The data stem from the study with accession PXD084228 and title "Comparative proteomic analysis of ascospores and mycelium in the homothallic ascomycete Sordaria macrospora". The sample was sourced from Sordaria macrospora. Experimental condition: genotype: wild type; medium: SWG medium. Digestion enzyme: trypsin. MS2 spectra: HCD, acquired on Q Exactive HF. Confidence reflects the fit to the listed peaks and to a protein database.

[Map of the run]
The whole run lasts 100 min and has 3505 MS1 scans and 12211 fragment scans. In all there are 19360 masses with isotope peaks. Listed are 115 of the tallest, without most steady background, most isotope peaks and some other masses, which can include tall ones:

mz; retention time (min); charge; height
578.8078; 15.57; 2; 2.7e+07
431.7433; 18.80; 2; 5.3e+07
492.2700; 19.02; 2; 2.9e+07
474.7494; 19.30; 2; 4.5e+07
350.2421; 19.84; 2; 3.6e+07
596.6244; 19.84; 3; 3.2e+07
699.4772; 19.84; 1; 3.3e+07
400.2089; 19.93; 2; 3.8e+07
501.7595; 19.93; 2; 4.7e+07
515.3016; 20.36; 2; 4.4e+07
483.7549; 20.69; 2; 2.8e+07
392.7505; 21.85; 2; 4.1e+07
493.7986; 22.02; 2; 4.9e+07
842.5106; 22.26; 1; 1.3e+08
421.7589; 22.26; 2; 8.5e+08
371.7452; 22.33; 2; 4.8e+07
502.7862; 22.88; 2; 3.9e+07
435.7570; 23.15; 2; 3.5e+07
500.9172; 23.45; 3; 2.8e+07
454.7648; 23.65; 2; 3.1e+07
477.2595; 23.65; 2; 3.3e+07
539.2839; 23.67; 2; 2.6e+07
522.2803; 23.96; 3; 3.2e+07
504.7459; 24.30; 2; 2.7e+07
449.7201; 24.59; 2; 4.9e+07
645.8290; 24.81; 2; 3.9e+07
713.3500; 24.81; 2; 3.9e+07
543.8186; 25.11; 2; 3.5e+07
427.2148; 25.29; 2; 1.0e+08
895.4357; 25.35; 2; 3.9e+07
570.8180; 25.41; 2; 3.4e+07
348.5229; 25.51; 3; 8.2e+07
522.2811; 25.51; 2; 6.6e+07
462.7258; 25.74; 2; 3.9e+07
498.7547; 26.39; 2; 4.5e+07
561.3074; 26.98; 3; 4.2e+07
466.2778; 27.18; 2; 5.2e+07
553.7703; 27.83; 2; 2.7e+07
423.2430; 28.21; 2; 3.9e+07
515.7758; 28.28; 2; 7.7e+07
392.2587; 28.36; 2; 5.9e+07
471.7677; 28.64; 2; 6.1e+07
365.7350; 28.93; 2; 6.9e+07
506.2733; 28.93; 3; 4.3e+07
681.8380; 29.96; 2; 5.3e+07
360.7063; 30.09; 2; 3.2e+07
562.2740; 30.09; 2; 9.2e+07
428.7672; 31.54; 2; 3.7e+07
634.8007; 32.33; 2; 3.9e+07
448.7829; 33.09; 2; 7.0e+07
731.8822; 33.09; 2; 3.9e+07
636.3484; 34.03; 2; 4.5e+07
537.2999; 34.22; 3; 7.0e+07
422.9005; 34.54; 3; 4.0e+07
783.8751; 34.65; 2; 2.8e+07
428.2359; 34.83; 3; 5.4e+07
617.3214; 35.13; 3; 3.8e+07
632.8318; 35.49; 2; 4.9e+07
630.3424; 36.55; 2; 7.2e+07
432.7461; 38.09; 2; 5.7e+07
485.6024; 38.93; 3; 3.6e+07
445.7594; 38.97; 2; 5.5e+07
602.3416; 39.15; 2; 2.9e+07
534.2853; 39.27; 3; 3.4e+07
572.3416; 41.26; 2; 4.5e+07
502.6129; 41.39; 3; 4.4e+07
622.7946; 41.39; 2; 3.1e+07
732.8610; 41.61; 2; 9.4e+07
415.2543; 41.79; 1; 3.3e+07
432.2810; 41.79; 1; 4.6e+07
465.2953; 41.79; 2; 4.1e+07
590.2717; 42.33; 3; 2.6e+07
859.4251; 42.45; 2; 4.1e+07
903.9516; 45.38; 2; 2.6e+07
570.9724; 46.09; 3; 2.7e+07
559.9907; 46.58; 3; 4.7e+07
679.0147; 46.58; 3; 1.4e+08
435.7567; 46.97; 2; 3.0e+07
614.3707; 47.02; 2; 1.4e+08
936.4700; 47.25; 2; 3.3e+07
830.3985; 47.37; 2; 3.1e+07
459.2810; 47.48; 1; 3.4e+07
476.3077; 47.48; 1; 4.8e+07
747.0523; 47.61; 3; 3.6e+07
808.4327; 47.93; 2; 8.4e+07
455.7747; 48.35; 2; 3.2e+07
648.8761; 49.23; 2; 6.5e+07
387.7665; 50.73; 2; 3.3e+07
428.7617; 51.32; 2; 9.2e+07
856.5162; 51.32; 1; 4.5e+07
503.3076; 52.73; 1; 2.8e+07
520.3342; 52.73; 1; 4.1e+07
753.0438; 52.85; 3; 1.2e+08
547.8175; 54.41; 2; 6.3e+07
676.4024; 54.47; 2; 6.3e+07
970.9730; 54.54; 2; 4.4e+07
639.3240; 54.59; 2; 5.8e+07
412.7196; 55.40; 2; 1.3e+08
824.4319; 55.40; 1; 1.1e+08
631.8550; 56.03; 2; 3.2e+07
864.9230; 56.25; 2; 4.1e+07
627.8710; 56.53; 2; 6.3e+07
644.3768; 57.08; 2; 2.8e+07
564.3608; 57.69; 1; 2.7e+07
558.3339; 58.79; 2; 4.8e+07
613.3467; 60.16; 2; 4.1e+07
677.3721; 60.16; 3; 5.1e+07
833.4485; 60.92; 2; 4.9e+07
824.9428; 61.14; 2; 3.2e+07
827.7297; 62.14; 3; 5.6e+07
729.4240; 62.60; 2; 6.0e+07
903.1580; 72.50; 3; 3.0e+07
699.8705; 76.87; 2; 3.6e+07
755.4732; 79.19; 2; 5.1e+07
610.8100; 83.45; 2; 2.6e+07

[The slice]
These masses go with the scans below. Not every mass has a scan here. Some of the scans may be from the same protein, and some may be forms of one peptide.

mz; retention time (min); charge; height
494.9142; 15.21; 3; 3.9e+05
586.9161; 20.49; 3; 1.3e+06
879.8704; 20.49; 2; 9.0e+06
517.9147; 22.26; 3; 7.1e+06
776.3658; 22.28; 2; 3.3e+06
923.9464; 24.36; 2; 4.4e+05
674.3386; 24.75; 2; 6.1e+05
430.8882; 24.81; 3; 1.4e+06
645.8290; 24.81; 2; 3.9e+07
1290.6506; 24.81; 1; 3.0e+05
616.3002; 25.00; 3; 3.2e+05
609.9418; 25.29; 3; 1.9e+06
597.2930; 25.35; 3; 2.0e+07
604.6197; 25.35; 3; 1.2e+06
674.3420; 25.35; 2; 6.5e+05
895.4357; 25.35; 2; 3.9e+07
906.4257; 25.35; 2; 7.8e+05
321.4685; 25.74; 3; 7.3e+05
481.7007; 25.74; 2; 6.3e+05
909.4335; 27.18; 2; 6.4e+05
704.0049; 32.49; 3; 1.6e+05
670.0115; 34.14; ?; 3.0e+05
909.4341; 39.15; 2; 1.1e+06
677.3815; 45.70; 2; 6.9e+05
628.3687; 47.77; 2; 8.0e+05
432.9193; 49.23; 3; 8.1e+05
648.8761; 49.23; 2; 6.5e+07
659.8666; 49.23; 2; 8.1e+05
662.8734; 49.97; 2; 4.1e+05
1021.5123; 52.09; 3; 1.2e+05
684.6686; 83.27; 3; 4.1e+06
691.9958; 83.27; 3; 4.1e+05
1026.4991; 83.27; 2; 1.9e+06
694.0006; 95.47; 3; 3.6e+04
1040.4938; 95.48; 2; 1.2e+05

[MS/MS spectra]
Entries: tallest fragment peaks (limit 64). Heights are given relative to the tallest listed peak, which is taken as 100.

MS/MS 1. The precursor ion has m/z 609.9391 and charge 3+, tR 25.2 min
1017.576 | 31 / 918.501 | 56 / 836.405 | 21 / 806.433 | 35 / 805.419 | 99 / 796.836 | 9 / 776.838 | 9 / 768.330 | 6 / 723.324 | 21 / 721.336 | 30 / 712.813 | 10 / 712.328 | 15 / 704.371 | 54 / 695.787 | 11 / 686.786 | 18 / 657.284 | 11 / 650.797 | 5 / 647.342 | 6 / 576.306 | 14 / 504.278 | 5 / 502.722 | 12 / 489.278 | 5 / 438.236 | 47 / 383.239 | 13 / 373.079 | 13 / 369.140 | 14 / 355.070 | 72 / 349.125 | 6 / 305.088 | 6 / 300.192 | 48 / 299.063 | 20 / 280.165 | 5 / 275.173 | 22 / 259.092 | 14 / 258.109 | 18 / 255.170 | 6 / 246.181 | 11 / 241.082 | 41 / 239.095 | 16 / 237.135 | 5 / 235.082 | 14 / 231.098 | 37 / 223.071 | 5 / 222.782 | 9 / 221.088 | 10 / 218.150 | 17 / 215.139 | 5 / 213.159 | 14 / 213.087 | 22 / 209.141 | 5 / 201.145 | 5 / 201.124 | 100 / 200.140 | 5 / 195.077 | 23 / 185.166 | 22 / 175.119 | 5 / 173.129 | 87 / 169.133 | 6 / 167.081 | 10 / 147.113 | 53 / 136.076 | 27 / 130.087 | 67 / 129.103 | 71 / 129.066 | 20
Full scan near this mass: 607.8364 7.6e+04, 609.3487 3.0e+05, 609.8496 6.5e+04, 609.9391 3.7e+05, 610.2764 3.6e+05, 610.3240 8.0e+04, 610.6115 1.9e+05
Peptide matches:
1. EEQPVTQPISQDYGAK and a calcium ion in place of two protons (+37.947 Da), position not fixed by the fragments [0.40]
2. anything else [0.60]
From: 40S ribosomal protein S3 (SMACR_01921, A0A8S8ZF38), if the peptide is right
Peak annotations:
y1	147.11
y2	218.15
y3	275.17
y4	438.24
y13++	721.34
b2	259.09
y1-H2O	129.10
y1-NH3	130.09
y2-H2O	200.14
y2-NH3	201.12
y13-H2O++	712.33
b2-H2O	241.08
b3-H2O	369.14
a2	231.10
immonium Y	136.08

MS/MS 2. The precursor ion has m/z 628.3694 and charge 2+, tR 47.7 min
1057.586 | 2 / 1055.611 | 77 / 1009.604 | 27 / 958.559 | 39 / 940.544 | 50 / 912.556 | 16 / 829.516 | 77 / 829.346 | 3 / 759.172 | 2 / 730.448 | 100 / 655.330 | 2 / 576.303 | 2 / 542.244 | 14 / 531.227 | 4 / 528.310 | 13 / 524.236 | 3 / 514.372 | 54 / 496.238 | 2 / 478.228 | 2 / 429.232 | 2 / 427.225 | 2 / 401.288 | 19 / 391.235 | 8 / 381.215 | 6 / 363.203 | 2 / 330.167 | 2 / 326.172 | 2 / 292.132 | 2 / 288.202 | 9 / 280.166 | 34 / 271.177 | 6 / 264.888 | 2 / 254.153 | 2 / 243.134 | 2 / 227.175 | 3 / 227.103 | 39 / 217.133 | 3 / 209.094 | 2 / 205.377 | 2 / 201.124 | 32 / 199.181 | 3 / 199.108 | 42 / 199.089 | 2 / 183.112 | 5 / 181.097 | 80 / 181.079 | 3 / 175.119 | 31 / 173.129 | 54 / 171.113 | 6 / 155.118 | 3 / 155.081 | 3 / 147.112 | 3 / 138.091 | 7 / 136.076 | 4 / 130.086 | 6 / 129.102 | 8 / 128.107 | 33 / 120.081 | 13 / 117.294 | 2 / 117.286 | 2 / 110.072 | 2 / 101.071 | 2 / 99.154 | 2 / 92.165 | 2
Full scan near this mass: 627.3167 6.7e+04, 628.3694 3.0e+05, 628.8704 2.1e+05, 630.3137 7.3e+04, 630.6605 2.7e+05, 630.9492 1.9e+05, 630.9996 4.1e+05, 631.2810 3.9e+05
Peptide matches:
1. VTPT[Formyl]VTDIIIR [0.90]
From: 40S ribosomal protein S3 (SMACR_01921, A0A8S8ZF38)
Peak annotations:
y1	175.12
y2	288.20
y3	401.29
y4	514.37
y6	730.45
y7	829.52
y8	958.56
y9	1055.61
y9++	528.31
b2	201.12
y2-NH3	271.18
y8-H2O	940.54
b2-H2O	183.11
b3-H2O	280.17
a2	173.13
int TP-CO	171.11
int TP-H2O	181.10
int TP	199.11
int II-CO	199.18
int PT[Formyl]-H2O	209.09
int PT[Formyl]	227.10
int II	227.18
int PT[Formyl]V	326.17
int T[Formyl]VT	330.17
int VTDI	429.23
int PT[Formyl]VTD	542.24
int PT[Formyl]VTDI	655.33

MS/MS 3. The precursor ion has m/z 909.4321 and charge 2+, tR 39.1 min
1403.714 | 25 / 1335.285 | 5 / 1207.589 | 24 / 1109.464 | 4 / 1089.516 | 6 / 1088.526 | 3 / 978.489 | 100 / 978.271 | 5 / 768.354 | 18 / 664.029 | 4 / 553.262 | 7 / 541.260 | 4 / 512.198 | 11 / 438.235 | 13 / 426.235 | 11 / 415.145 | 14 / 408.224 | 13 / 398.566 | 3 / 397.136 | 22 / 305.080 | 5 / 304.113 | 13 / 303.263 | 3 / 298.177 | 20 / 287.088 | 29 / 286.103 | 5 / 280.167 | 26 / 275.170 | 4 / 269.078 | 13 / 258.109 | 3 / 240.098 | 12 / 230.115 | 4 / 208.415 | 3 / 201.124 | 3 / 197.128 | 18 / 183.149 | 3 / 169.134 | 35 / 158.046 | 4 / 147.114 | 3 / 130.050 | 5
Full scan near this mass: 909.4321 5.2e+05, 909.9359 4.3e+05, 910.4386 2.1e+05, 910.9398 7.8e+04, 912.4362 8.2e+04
Peptide matches:
1. [Formyl]-EEQPVTQPISQDYGAK [0.85]
2. anything else [0.15]
From: 40S ribosomal protein S3 (SMACR_01921, A0A8S8ZF38)
Peak annotations:
y1	147.11
y3	275.17
y4	438.24
y5	553.26
y7	768.35
y9	978.49
y11	1207.59
y13	1403.71
b1	158.05
b2	287.09
b3	415.15
b4	512.20
y2-NH3	201.12
y10-H2O	1088.53
y10-NH3	1089.52
b2-H2O	269.08
b3-H2O	397.14
a1	130.05
int PV-CO	169.13
int PV	197.13
int TQ	230.12
int EQ-H2O	240.10
int EQ	258.11
int PVT-H2O	280.17
int PVT	298.18
int QPVT	426.24
int PISQD	541.26

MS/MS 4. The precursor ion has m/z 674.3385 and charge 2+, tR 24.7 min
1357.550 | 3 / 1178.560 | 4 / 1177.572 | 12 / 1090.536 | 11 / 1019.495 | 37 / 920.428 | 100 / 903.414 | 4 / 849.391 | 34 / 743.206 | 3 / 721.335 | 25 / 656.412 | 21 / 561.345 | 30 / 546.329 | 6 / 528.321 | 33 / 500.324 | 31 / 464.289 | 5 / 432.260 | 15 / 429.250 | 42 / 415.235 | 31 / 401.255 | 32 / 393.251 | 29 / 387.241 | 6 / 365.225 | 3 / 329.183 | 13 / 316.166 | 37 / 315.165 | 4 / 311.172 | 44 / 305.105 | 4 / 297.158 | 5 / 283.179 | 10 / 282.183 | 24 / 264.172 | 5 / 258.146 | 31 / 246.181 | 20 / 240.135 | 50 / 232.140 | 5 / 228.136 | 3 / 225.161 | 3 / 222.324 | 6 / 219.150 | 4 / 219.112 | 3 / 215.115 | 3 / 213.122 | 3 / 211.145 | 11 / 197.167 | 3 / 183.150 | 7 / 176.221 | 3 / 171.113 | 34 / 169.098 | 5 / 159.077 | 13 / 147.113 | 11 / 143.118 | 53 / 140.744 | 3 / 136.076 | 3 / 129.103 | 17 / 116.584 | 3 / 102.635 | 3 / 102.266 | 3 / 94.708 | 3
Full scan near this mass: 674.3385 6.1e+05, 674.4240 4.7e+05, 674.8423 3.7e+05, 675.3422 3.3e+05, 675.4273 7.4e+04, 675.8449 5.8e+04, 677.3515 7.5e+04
Peptide matches: no reliable match

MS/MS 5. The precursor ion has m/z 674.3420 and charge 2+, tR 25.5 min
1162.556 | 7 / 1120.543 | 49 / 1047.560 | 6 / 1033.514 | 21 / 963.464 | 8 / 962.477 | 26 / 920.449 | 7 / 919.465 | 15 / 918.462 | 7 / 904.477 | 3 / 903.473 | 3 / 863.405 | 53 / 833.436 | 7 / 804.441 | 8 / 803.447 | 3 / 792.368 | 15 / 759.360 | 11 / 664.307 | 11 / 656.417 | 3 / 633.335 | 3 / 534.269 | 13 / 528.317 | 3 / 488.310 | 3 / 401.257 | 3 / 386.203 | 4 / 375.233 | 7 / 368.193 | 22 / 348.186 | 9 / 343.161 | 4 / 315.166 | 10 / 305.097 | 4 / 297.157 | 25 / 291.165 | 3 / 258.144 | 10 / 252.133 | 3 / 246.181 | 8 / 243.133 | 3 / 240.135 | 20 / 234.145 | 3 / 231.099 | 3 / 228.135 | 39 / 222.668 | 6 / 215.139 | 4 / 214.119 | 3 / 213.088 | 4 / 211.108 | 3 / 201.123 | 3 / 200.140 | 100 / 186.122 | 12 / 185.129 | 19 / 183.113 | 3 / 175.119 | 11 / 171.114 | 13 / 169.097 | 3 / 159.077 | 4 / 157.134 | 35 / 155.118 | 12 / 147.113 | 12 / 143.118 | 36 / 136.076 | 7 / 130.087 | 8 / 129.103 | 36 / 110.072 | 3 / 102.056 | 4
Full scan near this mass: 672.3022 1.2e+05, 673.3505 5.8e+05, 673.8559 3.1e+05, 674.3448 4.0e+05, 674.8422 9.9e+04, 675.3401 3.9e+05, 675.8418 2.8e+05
Peptide matches:
1. [Carbamidomethyl]-GLSAVAQC[Carbamidomethyl]ESLR [0.55]
2. anything else [0.45]
From: 40S ribosomal protein S3 (SMACR_01921, A0A8S8ZF38), if the peptide is right
Peak annotations:
y1	175.12
y3	375.23
y5	664.31
y6	792.37
y7	863.41
y8	962.48
y9	1033.51
y10	1120.54
b2	228.14
b3	315.17
b4	386.20
b3-H2O	297.16
b4-H2O	368.19
a2	200.14
int AV-CO	143.12
int SA	159.08
int AV	171.11
int LS-H2O	183.11
int LS	201.12
int SAV-H2O	240.14
int SAV	258.14
immonium E	102.06

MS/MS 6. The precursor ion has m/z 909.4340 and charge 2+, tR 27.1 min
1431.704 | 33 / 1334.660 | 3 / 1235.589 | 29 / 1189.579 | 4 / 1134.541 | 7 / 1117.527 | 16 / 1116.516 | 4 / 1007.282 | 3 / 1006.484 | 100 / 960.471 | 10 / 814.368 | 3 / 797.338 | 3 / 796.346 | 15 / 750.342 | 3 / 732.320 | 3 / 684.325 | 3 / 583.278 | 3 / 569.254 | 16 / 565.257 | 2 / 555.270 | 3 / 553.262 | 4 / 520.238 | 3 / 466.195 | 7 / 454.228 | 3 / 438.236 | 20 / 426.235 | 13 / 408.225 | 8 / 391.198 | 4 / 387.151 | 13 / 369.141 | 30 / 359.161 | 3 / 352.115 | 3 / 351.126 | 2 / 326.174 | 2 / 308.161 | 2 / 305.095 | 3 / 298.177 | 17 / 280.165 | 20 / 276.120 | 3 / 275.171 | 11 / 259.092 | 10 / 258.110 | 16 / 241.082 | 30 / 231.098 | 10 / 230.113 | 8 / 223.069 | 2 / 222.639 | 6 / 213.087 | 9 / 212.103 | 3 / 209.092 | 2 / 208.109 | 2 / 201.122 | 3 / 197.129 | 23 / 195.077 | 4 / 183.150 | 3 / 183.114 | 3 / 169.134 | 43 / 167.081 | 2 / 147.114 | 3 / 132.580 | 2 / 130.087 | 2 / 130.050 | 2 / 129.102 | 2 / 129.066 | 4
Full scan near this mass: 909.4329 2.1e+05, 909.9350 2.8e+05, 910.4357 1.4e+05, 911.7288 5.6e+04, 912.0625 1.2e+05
Same precursor as scan 3, but 12 min earlier. A modification may sit on another residue here, which would move the fragments between the two sites. Recurring here: scan 3's y1, y3, y4 and y5.
Peptide matches:
1. EEQPVTQPIS[Formyl]QDYGAK [0.85]
2. anything else [0.15]
From: 40S ribosomal protein S3 (SMACR_01921, A0A8S8ZF38)
Peak annotations:
y1	147.11
y3	275.17
y4	438.24
y5	553.26
y7	796.35
y9	1006.48
y10	1134.54
y11	1235.59
y12	1334.66
y13	1431.70
b2	259.09
b3	387.15
b5	583.28
b6	684.33
y1-H2O	129.10
y1-NH3	130.09
y2-NH3	201.12
y10-NH3	1117.53
b2-H2O	241.08
b3-H2O	369.14
b4-H2O	466.20
b5-H2O	565.26
a2	231.10
int GA	129.07
int PV-CO	169.13
int PV	197.13
int TQ-H2O	212.10
int TQ	230.11
int EQ	258.11
int PVT-H2O	280.17
int PVT	298.18
int PIS[Formyl]-H2O	308.16
int PIS[Formyl]	326.17
int QPVT	426.24
int EQPV	454.23
int PIS[Formyl]QD	569.25
int PIS[Formyl]QDY	732.32

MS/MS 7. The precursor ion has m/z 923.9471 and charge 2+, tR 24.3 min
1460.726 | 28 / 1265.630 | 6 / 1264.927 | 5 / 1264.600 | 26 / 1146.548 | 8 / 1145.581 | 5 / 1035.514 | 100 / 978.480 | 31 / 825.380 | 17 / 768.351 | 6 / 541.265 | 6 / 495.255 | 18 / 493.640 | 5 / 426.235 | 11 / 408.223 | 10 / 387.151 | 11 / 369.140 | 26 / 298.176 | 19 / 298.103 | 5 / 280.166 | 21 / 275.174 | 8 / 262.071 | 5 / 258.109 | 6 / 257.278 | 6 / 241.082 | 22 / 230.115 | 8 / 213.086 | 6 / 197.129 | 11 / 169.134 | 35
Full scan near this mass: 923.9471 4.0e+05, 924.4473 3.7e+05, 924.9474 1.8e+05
Peptide matches: no confident match

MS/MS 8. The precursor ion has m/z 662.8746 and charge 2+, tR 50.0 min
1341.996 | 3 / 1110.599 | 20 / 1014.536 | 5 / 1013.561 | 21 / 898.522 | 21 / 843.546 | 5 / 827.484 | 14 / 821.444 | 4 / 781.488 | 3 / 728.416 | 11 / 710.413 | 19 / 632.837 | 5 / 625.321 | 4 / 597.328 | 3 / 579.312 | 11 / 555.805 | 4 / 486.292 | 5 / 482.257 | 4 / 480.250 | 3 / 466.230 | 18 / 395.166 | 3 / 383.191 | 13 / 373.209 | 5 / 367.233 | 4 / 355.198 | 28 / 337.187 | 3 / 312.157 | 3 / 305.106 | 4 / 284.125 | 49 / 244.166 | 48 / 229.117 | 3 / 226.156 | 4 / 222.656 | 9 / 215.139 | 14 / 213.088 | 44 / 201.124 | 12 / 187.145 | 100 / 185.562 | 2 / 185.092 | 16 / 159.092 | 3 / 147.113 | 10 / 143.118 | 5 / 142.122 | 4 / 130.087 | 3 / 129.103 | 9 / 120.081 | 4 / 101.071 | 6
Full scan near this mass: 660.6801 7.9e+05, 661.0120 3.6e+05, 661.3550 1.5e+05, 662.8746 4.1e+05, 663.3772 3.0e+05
Peptide matches:
1. TLPDAVT[Formyl]IIEPK [0.90]
From: 40S ribosomal protein S3 (SMACR_01921, A0A8S8ZF38)
Peak annotations:
y1	147.11
y2	244.17
y3	373.21
y4	486.29
y6	728.42
y7	827.48
y8	898.52
y9	1013.56
y10	1110.60
y10++	555.81
b2	215.14
b6	597.33
y1-H2O	129.10
y1-NH3	130.09
y2-H2O	226.16
y3-H2O	355.20
y6-H2O	710.41
b5-H2O	480.25
b6-H2O	579.31
b8-H2O	821.44
a2	187.15
int PD-CO	185.09
int VT[Formyl]-CO	201.12
int PD	213.09
int VT[Formyl]	229.12
int PDA	284.13
int PDAV	383.19
int PDAVT[Formyl]I	625.32

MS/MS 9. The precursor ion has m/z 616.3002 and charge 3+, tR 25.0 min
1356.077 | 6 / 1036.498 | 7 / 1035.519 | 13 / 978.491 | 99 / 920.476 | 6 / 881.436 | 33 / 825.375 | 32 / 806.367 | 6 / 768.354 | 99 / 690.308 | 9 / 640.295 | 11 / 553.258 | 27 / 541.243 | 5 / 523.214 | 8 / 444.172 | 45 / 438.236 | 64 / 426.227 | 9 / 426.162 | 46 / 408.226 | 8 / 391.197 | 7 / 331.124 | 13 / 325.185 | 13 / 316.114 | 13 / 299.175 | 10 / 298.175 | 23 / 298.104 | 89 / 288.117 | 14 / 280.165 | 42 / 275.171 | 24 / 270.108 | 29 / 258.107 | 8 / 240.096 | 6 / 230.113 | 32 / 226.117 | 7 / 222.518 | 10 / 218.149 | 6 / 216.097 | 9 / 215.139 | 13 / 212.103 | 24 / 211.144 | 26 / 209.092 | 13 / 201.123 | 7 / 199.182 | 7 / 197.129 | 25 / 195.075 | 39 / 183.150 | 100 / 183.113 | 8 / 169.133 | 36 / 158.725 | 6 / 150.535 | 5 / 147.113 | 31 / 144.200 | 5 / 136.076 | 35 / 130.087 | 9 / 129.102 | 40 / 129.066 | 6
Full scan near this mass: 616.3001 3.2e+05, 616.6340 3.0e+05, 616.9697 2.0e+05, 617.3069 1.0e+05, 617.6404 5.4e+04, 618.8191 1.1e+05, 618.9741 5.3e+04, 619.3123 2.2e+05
Peptide matches:
1. [Carbamidomethyl]-EEQPVTQPISQDYGAK [0.40]
2. EE[Carbamidomethyl]QPVTQPISQDYGAK [0.20]
3. E[Carbamidomethyl]EQPVTQPISQDYGAK [0.15]
4. anything else [0.25]
The peaks do not settle the modification site.
From: 40S ribosomal protein S3 (SMACR_01921, A0A8S8ZF38), if the peptide is right
Peak annotations, assuming the first:
y1	147.11
y2	218.15
y3	275.17
y4	438.24
y5	553.26
y7	768.35
y8	881.44
y9	978.49
b2	316.11
b3	444.17
b5	640.30
y1-H2O	129.10
y1-NH3	130.09
y2-NH3	201.12
b2-H2O	298.10
b3-H2O	426.16
b4-H2O	523.21
a2	288.12
int GA	129.07
int PV-CO	169.13
int PI-CO	183.15
int PV	197.13
int PI	211.14
int TQ-H2O	212.10
int SQ	216.10
int QP	226.12
int TQ	230.11
int EQ-H2O	240.10
int EQ	258.11
int PVT-H2O	280.17
int PVT	298.18
int QPV	325.19
int SQD	331.12
immonium Y	136.08

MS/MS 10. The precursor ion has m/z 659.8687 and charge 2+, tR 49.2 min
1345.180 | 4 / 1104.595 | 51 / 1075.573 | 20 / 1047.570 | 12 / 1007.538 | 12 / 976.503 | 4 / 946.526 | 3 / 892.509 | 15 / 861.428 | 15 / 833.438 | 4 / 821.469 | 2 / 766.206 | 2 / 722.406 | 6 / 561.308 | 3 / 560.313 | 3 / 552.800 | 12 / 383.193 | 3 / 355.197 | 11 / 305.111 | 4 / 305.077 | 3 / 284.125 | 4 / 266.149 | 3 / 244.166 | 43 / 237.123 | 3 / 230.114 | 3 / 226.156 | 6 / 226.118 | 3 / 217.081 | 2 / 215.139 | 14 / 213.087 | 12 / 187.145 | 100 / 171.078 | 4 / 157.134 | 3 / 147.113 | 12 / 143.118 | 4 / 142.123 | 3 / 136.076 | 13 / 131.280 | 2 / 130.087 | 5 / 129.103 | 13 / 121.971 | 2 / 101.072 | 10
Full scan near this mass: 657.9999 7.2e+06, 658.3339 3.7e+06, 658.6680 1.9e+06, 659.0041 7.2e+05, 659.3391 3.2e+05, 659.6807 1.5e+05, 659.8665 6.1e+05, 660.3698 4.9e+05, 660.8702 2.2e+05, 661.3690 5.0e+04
Peptide matches: none found

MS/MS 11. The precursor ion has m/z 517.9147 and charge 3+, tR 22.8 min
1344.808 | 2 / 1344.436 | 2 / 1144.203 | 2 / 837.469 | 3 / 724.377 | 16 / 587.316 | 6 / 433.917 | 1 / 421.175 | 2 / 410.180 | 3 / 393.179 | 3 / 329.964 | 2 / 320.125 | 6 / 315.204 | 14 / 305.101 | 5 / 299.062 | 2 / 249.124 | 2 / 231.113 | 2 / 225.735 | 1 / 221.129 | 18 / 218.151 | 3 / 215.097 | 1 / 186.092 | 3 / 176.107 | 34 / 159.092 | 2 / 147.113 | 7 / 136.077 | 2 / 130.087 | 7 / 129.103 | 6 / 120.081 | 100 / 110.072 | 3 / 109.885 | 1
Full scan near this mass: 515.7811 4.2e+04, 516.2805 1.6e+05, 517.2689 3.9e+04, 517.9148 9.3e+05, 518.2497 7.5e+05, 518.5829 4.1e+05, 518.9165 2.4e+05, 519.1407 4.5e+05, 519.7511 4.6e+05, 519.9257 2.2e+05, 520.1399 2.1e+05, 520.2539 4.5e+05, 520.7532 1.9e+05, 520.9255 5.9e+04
Peptide matches:
1. FTDGFM[Oxidation]IHSGQPAK [0.99]
From: 40S ribosomal protein S3 (SMACR_01921, A0A8S8ZF38)
Peak annotations:
y1	147.11
y2	218.15
y3	315.20
y6	587.32
y7	724.38
y8	837.47
b2	249.12
b4	421.18
y1-H2O	129.10
y1-NH3	130.09
b2-H2O	231.11
a2	221.13
a4	393.18
int DGF	320.13
int HSGQ	410.18
immonium H	110.07
immonium F	120.08

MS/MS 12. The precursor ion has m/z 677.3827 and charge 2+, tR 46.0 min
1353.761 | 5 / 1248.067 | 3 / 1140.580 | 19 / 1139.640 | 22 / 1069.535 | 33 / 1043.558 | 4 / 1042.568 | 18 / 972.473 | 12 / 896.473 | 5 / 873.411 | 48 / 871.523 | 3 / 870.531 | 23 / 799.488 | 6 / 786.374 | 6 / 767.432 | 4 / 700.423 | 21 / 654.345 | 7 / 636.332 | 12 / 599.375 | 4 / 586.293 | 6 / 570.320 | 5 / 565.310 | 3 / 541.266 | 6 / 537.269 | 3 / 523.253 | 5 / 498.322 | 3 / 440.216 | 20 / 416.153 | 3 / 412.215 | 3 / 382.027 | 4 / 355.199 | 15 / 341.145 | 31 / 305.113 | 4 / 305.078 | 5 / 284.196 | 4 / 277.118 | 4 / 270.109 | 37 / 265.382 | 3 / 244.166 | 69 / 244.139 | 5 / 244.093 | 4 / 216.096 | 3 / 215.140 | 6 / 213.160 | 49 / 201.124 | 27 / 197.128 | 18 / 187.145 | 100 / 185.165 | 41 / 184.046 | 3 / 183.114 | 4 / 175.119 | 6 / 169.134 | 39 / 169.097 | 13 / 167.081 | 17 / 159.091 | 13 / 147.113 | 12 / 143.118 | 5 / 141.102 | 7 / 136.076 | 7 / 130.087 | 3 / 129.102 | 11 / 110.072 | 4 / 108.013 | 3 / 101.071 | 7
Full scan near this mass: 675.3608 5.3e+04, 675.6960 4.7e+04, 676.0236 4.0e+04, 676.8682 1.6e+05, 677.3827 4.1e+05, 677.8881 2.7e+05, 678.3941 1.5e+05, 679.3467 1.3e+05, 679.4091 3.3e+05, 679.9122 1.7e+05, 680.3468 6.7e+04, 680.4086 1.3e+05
Compared with scan 8, this peptide measures about 29.02 Da heavier. The peaks in common include that scan's b2, y1 and y2. Moved by the same mass, divided by the ion's charge: that scan's y9 to 1042.57, y10 to 1139.64, y10++ to 570.32.
Peptide matches:
1. TLPD[Carbamidomethyl]AVTIIEPK [0.90]
From: 40S ribosomal protein S3 (SMACR_01921, A0A8S8ZF38)
Peak annotations:
y1	147.11
y2	244.17
y5	599.38
y6	700.42
y7	799.49
y8	870.53
y9	1042.57
y10	1139.64
y10++	570.32
b2	215.14
b6	654.35
y1-H2O	129.10
y1-NH3	130.09
y3-H2O	355.20
b2-H2O	197.13
b5-H2O	537.27
b6-H2O	636.33
a2	187.15
a3	284.20
precursor	1353.76
int PD[Carbamidomethyl]A	341.15
int PD[Carbamidomethyl]AV	440.22

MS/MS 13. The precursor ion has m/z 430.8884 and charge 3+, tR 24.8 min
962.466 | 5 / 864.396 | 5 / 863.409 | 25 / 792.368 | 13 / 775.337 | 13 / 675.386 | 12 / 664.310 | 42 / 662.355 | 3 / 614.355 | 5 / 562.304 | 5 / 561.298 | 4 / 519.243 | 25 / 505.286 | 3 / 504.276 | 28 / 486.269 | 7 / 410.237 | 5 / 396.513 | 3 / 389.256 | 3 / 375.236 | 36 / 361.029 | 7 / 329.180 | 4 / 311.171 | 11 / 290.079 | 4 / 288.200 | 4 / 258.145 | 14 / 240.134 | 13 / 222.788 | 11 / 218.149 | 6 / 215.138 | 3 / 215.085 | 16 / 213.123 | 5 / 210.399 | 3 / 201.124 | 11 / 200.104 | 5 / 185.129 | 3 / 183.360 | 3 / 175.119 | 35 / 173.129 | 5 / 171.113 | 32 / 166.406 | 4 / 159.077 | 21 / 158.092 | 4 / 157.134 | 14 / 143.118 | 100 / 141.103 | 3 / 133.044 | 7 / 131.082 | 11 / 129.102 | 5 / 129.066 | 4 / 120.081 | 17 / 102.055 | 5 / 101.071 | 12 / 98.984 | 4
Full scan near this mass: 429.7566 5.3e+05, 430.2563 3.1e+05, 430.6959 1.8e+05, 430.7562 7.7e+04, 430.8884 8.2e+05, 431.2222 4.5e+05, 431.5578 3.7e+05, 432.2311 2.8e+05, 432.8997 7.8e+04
Peptide matches:
1. GLSAVAQC[Carbamidomethyl]ESLR [0.99]
From: 40S ribosomal protein S3 (SMACR_01921, A0A8S8ZF38)
Peak annotations:
y1	175.12
y2	288.20
y3	375.24
y4	504.28
y5	664.31
y6	792.37
y7	863.41
y8	962.47
b2	171.11
b3	258.15
b4	329.18
y1-NH3	158.09
y4-H2O	486.27
y6-NH3	775.34
b3-H2O	240.13
b4-H2O	311.17
b5-H2O	410.24
a2	143.12
int SA-CO	131.08
int SA	159.08
int LS-CO	173.13
int AQ	200.10
int LS	201.12
int C[Carbamidomethyl]E	290.08
immonium Q	101.07
immonium E	102.06
immonium C(cam)	133.04

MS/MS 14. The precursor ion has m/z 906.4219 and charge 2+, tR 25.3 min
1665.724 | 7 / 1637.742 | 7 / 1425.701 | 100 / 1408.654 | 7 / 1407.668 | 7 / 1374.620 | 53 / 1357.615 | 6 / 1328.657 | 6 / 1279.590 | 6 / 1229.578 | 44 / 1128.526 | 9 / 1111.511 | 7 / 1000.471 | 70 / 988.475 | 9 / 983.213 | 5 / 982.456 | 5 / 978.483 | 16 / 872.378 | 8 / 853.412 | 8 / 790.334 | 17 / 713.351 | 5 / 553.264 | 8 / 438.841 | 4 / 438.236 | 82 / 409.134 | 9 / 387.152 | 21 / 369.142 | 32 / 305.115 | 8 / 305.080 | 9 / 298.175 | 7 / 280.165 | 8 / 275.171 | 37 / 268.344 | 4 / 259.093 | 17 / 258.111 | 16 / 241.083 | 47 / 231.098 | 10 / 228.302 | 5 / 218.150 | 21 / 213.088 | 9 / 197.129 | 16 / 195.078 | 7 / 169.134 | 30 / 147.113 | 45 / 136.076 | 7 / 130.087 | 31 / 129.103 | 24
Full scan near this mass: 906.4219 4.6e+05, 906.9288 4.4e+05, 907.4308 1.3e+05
Compared with scan 3, this peptide measures about 6.02 Da lighter. The peaks in common include scan 3's y1, y3 and y4.
Peptide matches:
1. EEQPVTQPISQDYGAK plus a sodium ion in place of a proton (+21.982 Da), site not determined [0.90]
From: 40S ribosomal protein S3 (SMACR_01921, A0A8S8ZF38)
Peak annotations:
y1	147.11
y2	218.15
y3	275.17
y4	438.24
y7	790.33
y9	1000.47
y10	1128.53
y11	1229.58
y12	1328.66
y13	1425.70
y13++	713.35
b2	259.09
b3	387.15
b12	1374.62
y1-H2O	129.10
y1-NH3	130.09
y9-H2O	982.46
y10-NH3	1111.51
b2-H2O	241.08
b3-H2O	369.14
a2	231.10
int PV-CO	169.13
int PV	197.13
int EQ	258.11
int PVT-H2O	280.17
int PVT	298.18
immonium Y	136.08

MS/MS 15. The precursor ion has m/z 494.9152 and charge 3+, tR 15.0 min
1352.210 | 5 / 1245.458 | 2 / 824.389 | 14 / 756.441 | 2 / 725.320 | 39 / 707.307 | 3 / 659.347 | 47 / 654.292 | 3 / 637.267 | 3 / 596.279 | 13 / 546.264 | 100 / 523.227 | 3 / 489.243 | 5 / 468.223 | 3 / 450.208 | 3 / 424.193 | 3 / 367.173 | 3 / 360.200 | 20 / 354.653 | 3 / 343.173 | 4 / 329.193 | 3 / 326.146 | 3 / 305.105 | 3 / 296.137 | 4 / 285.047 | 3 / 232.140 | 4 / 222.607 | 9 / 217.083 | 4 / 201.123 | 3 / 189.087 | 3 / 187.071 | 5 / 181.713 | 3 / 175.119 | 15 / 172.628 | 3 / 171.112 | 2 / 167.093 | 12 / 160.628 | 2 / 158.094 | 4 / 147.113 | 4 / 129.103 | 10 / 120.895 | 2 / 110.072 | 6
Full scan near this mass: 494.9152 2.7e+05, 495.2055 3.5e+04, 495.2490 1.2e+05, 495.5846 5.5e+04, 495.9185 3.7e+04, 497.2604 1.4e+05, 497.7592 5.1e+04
Peptide matches:
1. [Carbamidomethyl]-ATHTQEVLGEQGR [0.55]
2. ATH[Carbamidomethyl]TQEVLGEQGR [0.20]
3. anything else [0.25]
The peaks do not settle the modification site.
From: 40S ribosomal protein S3 (SMACR_01921, A0A8S8ZF38), if the peptide is right
Peak annotations, assuming the first:
y1	175.12
y2	232.14
y3	360.20
y4	489.24
y5	546.26
y6	659.35
b3	367.17
b4	468.22
b5	596.28
b6	725.32
b7	824.39
y1-NH3	158.09
y3-NH3	343.17
b4-H2O	450.21
b6-H2O	707.31
b6-NH3++	354.65
int LG	171.11
int GE	187.07
immonium H	110.07

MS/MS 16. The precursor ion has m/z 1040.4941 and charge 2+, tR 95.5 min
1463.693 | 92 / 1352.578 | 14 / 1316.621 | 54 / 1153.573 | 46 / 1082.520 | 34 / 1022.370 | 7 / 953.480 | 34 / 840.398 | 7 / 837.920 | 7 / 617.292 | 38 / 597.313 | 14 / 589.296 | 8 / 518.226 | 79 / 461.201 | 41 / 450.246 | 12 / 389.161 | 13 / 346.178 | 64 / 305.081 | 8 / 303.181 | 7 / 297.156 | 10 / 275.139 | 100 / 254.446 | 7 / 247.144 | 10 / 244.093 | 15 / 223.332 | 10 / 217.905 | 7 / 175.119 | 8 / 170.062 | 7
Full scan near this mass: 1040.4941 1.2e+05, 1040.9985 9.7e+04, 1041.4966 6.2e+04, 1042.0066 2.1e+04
Peptide matches:
1. [Formyl]-FVADGVFYAELNEFFQR [0.90]
From: 40S ribosomal protein S3 (SMACR_01921, A0A8S8ZF38)
Peak annotations:
y1	175.12
y2	303.18
y3	450.25
y4	597.31
y6	840.40
y7	953.48
y8	1082.52
y9	1153.57
y10	1316.62
y11	1463.69
b2	275.14
b3	346.18
b4	461.20
b5	518.23
b6	617.29
a2	247.14
a6	589.30
int NE	244.09

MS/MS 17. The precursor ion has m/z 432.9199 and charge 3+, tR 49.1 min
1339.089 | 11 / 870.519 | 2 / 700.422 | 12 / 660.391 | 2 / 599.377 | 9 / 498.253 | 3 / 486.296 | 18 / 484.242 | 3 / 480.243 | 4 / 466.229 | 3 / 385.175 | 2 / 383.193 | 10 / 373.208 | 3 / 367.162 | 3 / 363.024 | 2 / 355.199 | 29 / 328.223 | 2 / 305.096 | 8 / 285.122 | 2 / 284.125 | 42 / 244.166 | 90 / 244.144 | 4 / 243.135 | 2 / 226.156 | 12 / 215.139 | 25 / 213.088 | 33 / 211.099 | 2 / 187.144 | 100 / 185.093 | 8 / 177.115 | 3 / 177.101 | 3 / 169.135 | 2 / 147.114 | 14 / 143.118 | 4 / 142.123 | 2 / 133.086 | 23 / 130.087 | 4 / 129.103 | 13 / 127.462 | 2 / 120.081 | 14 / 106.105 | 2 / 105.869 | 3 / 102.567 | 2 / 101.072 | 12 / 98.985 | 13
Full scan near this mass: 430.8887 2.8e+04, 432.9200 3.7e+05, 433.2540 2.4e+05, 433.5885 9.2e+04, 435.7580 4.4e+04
Relative to scan 12, the neutral mass is about 57.01 Da lighter. Shared peaks include scan 12's b2, y1, y2, y5, y6 and y8.
Peptide matches:
1. TLPDAVTIIEPK [0.99]
From: 40S ribosomal protein S3 (SMACR_01921, A0A8S8ZF38)
Peak annotations:
y1	147.11
y2	244.17
y3	373.21
y4	486.30
y5	599.38
y6	700.42
y8	870.52
b2	215.14
b5	498.25
y1-H2O	129.10
y1-NH3	130.09
y2-H2O	226.16
y3-H2O	355.20
b5-H2O	480.24
a2	187.14
int PD-CO	185.09
int PD	213.09
int IE	243.14
int PDA	284.13
int TII	328.22
int PDAV	383.19
int PDAVT	484.24

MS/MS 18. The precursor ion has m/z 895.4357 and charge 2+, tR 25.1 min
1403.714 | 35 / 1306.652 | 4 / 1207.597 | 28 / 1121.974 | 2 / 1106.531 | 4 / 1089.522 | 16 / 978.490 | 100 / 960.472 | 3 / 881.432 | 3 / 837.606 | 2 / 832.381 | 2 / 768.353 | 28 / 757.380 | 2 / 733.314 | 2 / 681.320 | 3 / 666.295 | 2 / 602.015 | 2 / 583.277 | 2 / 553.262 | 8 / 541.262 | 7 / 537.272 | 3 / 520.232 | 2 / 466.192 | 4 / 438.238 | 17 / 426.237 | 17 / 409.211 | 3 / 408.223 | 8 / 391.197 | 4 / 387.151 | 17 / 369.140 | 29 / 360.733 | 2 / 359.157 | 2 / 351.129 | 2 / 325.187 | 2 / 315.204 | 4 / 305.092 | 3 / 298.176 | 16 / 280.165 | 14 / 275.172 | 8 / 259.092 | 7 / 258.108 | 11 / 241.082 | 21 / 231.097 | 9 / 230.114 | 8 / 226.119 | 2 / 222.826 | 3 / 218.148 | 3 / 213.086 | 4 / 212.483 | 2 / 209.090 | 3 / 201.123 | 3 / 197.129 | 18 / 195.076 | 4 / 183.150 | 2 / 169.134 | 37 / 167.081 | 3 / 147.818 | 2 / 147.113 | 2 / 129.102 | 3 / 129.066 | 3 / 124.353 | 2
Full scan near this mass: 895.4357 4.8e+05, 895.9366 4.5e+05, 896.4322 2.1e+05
Relative to scan 14, this peptide measures about 21.97 Da lighter. The peaks in common include that scan's b2, b3, y1, y2, y3 and y4. Shifted by that mass: that scan's y7 to 768.35, y9 to 978.49, y11 to 1207.60, y13 to 1403.71.
Peptide matches:
1. EEQPVTQPISQDYGAK [0.99]
From: 40S ribosomal protein S3 (SMACR_01921, A0A8S8ZF38)
Peak annotations:
y1	147.11
y2	218.15
y3	275.17
y4	438.24
y5	553.26
y6	681.32
y7	768.35
y8	881.43
y9	978.49
y11	1207.60
y12	1306.65
y13	1403.71
b2	259.09
b3	387.15
b5	583.28
y1-H2O	129.10
y2-NH3	201.12
y9-H2O	960.47
y10-NH3	1089.52
y14-H2O++	757.38
b2-H2O	241.08
b3-H2O	369.14
b4-H2O	466.19
a2	231.10
a3	359.16
int GA	129.07
int PV-CO	169.13
int PV	197.13
int QP	226.12
int TQ	230.11
int EQ	258.11
int PVT-H2O	280.17
int PVT	298.18
int QPV	325.19
int QPVT	426.24
int PISQD	541.26

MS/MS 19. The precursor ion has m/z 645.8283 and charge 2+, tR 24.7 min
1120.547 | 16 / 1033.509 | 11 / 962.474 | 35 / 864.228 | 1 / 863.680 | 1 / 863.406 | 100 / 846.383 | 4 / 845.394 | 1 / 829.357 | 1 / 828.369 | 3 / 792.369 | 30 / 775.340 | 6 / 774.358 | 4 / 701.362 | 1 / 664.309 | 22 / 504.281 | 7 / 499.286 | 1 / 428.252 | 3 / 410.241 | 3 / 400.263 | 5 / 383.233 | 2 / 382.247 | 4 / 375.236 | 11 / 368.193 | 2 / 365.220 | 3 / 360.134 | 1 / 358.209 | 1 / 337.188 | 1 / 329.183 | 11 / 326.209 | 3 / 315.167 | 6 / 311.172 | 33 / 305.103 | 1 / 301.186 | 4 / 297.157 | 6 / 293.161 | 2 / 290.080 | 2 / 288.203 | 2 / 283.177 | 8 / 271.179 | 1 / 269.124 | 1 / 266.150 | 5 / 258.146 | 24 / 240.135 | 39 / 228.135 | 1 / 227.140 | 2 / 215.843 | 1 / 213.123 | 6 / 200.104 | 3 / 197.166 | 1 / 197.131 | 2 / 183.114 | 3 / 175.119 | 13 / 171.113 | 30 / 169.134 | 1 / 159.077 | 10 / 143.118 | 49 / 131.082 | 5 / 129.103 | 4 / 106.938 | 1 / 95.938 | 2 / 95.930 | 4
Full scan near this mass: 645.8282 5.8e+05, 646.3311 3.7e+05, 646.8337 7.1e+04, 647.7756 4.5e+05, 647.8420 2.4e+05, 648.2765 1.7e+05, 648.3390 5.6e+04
The same neutral mass as scan 13, at another charge and at about the same time. Recurring here: scan 13's y1, y2, y3, y4, y5, y6, y7 and y8.
Peptide matches:
1. GLSAVAQC[Carbamidomethyl]ESLR [0.99]
From: 40S ribosomal protein S3 (SMACR_01921, A0A8S8ZF38)
Peak annotations:
y1	175.12
y2	288.20
y3	375.24
y4	504.28
y5	664.31
y6	792.37
y7	863.41
y8	962.47
y9	1033.51
y10	1120.55
b2	171.11
b3	258.15
b4	329.18
b5	428.25
b6	499.29
y2-NH3	271.18
y3-NH3	358.21
y6-H2O	774.36
y6-NH3	775.34
y7-H2O	845.39
y7-NH3	846.38
b3-H2O	240.14
b4-H2O	311.17
b5-H2O	410.24
a2	143.12
a4	301.19
int SA-CO	131.08
int SA	159.08
int AQ	200.10
int C[Carbamidomethyl]E	290.08
int AQC[Carbamidomethyl]	360.13

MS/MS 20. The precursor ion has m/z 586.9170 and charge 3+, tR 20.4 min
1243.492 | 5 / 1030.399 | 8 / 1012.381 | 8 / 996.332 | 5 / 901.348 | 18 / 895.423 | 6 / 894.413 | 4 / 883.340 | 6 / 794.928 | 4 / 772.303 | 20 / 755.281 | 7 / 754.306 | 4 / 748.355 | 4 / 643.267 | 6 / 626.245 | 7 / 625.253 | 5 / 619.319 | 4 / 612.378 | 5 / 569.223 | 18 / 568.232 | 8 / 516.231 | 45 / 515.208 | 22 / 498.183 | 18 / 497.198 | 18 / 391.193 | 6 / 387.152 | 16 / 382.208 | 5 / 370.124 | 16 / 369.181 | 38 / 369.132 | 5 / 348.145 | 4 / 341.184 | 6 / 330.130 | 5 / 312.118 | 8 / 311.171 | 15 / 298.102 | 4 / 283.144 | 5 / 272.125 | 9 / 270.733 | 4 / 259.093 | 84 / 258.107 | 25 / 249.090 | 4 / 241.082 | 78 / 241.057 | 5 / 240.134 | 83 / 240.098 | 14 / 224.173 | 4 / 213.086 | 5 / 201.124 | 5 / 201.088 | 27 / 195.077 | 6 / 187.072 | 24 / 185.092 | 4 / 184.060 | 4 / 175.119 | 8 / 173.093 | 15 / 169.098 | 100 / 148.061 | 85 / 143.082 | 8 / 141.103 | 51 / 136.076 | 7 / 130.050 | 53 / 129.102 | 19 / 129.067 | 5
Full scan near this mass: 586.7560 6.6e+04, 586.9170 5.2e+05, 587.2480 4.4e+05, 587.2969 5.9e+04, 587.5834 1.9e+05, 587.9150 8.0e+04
Peptide matches:
1. QEEQAGEEEAAAPAAEE [0.99]
From: 40S ribosomal protein S3 (SMACR_01921, A0A8S8ZF38)
Peak annotations:
y1	148.06
y3	348.15
y5	516.23
b2	258.11
b3	387.15
b4	515.21
b6	643.27
b7	772.30
b8	901.35
b9	1030.40
b12	1243.49
y1-H2O	130.05
y2-H2O	259.09
y3-H2O	330.13
b2-H2O	240.10
b2-NH3	241.08
b3-NH3	370.12
b4-H2O	497.20
b4-NH3	498.18
b5-H2O	568.23
b5-NH3	569.22
b6-H2O	625.25
b6-NH3	626.25
b7-H2O	754.31
b7-NH3	755.28
b8-H2O	883.34
b9-H2O	1012.38
int AG	129.07
int AP-CO	141.10
int AA	143.08
int AP	169.10
int EA-CO	173.09
int GE	187.07
int EA	201.09
int AAP	240.13
int EAA	272.13
int AAAP	311.17

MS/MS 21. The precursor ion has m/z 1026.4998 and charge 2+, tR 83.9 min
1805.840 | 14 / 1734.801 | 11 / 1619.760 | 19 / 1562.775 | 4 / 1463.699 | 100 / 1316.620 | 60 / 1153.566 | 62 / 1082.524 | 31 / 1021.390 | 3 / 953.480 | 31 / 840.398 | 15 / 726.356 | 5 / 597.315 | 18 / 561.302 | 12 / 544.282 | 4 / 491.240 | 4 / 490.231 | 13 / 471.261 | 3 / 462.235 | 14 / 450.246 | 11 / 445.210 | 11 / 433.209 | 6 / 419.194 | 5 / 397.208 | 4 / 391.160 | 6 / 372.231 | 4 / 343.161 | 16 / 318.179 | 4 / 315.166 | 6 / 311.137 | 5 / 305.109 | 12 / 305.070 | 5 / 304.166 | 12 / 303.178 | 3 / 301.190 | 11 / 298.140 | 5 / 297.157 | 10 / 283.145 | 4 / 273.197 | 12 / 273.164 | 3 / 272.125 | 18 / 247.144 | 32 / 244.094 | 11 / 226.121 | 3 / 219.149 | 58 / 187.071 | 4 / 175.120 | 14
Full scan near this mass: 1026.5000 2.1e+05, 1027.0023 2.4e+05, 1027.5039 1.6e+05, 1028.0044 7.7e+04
Relative to scan 16, the neutral mass is about 27.99 Da lighter. Recurring here: scan 16's y3, y4, y6, y7, y8, y9, y10 and y11. Moved by the same mass: that scan's b2 to 247.14, b4 to 433.21, b5 to 490.23.
Peptide matches:
1. FVADGVFYAELNEFFQR [0.99]
From: 40S ribosomal protein S3 (SMACR_01921, A0A8S8ZF38)
Peak annotations:
y1	175.12
y2	303.18
y3	450.25
y4	597.32
y5	726.36
y6	840.40
y7	953.48
y8	1082.52
y9	1153.57
y10	1316.62
y11	1463.70
y12	1562.78
y13	1619.76
y14	1734.80
y15	1805.84
b2	247.14
b3	318.18
b4	433.21
b5	490.23
a2	219.15
a5	462.24
int AD	187.07
int NE	244.09
int DGV	272.13
int FY-CO	283.15
int GVF	304.17
int FY	311.14
int VADG	343.16
int NEF	391.16
int DGVF	419.19

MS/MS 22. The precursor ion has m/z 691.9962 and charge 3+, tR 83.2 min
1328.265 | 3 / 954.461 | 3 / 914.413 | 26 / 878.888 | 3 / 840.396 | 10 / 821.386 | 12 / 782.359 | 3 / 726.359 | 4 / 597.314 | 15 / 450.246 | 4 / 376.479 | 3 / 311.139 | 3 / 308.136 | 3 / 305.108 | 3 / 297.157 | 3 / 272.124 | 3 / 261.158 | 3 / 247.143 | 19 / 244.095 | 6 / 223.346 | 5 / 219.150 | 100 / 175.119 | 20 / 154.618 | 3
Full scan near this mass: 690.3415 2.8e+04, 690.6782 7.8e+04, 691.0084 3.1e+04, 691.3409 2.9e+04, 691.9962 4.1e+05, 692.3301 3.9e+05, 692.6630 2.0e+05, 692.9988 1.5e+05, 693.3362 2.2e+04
Against scan 21, this peptide measures about 21.98 Da heavier. Recurring here: scan 21's b2, y1, y3, y4, y5 and y6.
Peptide matches:
1. FVADGVFYAELNEFFQR + a sodium ion in place of a proton (+21.982 Da) (site open) [0.90]
From: 40S ribosomal protein S3 (SMACR_01921, A0A8S8ZF38)
Peak annotations:
y1	175.12
y3	450.25
y4	597.31
y5	726.36
y6	840.40
y13++	821.39
y14++	878.89
y15++	914.41
b2	247.14
a2	219.15
int DGV	272.12
int FY	311.14

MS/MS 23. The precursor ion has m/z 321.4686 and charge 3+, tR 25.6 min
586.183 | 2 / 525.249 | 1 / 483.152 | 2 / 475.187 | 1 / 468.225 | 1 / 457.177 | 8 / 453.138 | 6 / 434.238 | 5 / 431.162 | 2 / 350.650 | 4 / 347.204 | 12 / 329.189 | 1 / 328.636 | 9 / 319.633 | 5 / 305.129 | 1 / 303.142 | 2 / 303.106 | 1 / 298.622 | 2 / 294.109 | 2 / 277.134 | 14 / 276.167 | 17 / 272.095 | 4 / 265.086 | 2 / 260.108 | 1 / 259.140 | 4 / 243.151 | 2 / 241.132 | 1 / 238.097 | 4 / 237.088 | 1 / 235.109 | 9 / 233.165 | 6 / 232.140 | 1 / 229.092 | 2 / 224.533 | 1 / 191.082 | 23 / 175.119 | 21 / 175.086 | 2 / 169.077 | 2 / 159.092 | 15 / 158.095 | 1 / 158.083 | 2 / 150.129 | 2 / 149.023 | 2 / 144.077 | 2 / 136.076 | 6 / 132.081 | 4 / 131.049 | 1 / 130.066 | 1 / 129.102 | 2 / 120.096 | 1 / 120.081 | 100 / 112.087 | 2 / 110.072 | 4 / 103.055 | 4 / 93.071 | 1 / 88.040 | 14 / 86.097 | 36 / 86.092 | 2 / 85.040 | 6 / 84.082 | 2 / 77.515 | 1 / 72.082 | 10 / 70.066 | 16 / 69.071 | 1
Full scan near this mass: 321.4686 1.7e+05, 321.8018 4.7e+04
Peptide matches:
1. DFIDSATR plus a calcium ion in place of two protons (+37.947 Da), site not determined [0.90]
From: 40S ribosomal protein S3 (SMACR_01921, A0A8S8ZF38)
Peak annotations:
y1	175.12
y2	276.17
y3	347.20
y4	434.24
y5++	294.11
y6++	350.65
y1-NH3	158.10
y2-NH3	259.14
a1	88.04
a2	235.11
immonium L/I	86.10
immonium R-NH3	112.09
immonium F	120.08

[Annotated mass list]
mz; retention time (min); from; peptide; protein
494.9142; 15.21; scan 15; [Carbamidomethyl]-ATHTQEVLGEQGR (uncertain); 40S ribosomal protein S3 (A0A8S8ZF38), if the peptide is right
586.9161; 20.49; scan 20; QEEQAGEEEAAAPAAEE; 40S ribosomal protein S3 (A0A8S8ZF38)
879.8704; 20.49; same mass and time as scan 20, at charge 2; QEEQAGEEEAAAPAAEE; 40S ribosomal protein S3 (A0A8S8ZF38)
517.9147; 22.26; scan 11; FTDGFM[Oxidation]IHSGQPAK; 40S ribosomal protein S3 (A0A8S8ZF38)
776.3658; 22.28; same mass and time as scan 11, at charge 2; FTDGFM[Oxidation]IHSGQPAK; 40S ribosomal protein S3 (A0A8S8ZF38)
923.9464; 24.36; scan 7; unassigned; -
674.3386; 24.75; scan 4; unassigned; -
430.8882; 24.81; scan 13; GLSAVAQC[Carbamidomethyl]ESLR; 40S ribosomal protein S3 (A0A8S8ZF38)
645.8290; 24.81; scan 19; GLSAVAQC[Carbamidomethyl]ESLR; 40S ribosomal protein S3 (A0A8S8ZF38)
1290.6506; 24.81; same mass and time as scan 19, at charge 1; GLSAVAQC[Carbamidomethyl]ESLR; 40S ribosomal protein S3 (A0A8S8ZF38)
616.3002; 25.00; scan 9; [Carbamidomethyl]-EEQPVTQPISQDYGAK (only a guess); 40S ribosomal protein S3 (A0A8S8ZF38), if the peptide is right
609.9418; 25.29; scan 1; EEQPVTQPISQDYGAK and a calcium ion in place of two protons (+37.947 Da), position not fixed by the fragments (only a guess); 40S ribosomal protein S3 (A0A8S8ZF38), if the peptide is right
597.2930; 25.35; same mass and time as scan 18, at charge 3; EEQPVTQPISQDYGAK; 40S ribosomal protein S3 (A0A8S8ZF38)
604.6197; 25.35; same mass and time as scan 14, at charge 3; EEQPVTQPISQDYGAK, carrying a sodium ion in place of a proton (+21.982 Da) at an undetermined site; 40S ribosomal protein S3 (A0A8S8ZF38)
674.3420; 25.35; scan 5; [Carbamidomethyl]-GLSAVAQC[Carbamidomethyl]ESLR (uncertain); 40S ribosomal protein S3 (A0A8S8ZF38), if the peptide is right
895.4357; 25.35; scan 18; EEQPVTQPISQDYGAK; 40S ribosomal protein S3 (A0A8S8ZF38)
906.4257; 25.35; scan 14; EEQPVTQPISQDYGAK plus a sodium ion in place of a proton (+21.982 Da), site not determined; 40S ribosomal protein S3 (A0A8S8ZF38)
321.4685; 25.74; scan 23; DFIDSATR with a calcium ion in place of two protons (+37.947 Da) (unlocalised); 40S ribosomal protein S3 (A0A8S8ZF38)
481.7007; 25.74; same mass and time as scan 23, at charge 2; DFIDSATR + a calcium ion in place of two protons (+37.947 Da) (site open); 40S ribosomal protein S3 (A0A8S8ZF38)
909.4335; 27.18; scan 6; EEQPVTQPIS[Formyl]QDYGAK; 40S ribosomal protein S3 (A0A8S8ZF38)
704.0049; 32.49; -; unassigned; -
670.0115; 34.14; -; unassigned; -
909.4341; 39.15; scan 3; [Formyl]-EEQPVTQPISQDYGAK; 40S ribosomal protein S3 (A0A8S8ZF38)
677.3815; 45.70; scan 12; TLPD[Carbamidomethyl]AVTIIEPK; 40S ribosomal protein S3 (A0A8S8ZF38)
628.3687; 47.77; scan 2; VTPT[Formyl]VTDIIIR; 40S ribosomal protein S3 (A0A8S8ZF38)
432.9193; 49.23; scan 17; TLPDAVTIIEPK; 40S ribosomal protein S3 (A0A8S8ZF38)
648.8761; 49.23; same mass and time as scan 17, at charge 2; TLPDAVTIIEPK; 40S ribosomal protein S3 (A0A8S8ZF38)
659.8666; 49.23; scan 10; unassigned; -
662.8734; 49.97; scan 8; TLPDAVT[Formyl]IIEPK; 40S ribosomal protein S3 (A0A8S8ZF38)
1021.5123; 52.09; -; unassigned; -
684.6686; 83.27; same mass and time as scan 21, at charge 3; FVADGVFYAELNEFFQR; 40S ribosomal protein S3 (A0A8S8ZF38)
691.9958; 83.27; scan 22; FVADGVFYAELNEFFQR with a sodium ion in place of a proton (+21.982 Da) (unlocalised); 40S ribosomal protein S3 (A0A8S8ZF38)
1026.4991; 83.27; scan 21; FVADGVFYAELNEFFQR; 40S ribosomal protein S3 (A0A8S8ZF38)
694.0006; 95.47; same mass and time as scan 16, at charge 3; [Formyl]-FVADGVFYAELNEFFQR; 40S ribosomal protein S3 (A0A8S8ZF38)
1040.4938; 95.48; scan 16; [Formyl]-FVADGVFYAELNEFFQR; 40S ribosomal protein S3 (A0A8S8ZF38)

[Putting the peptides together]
- Scans 2, 3, 6, 8, 11, 12, 13, 14, 16, 17, 18, 19, 20, 21, 22 and 23: 8 peptides of 40S ribosomal protein S3 (SMACR_01921, A0A8S8ZF38). These scans cover residues 14-30, 44-54, 98-109, 155-176, 206-233 and 246-262 of its 262 residues. Scans 1, 5, 9 and 15 may belong here too.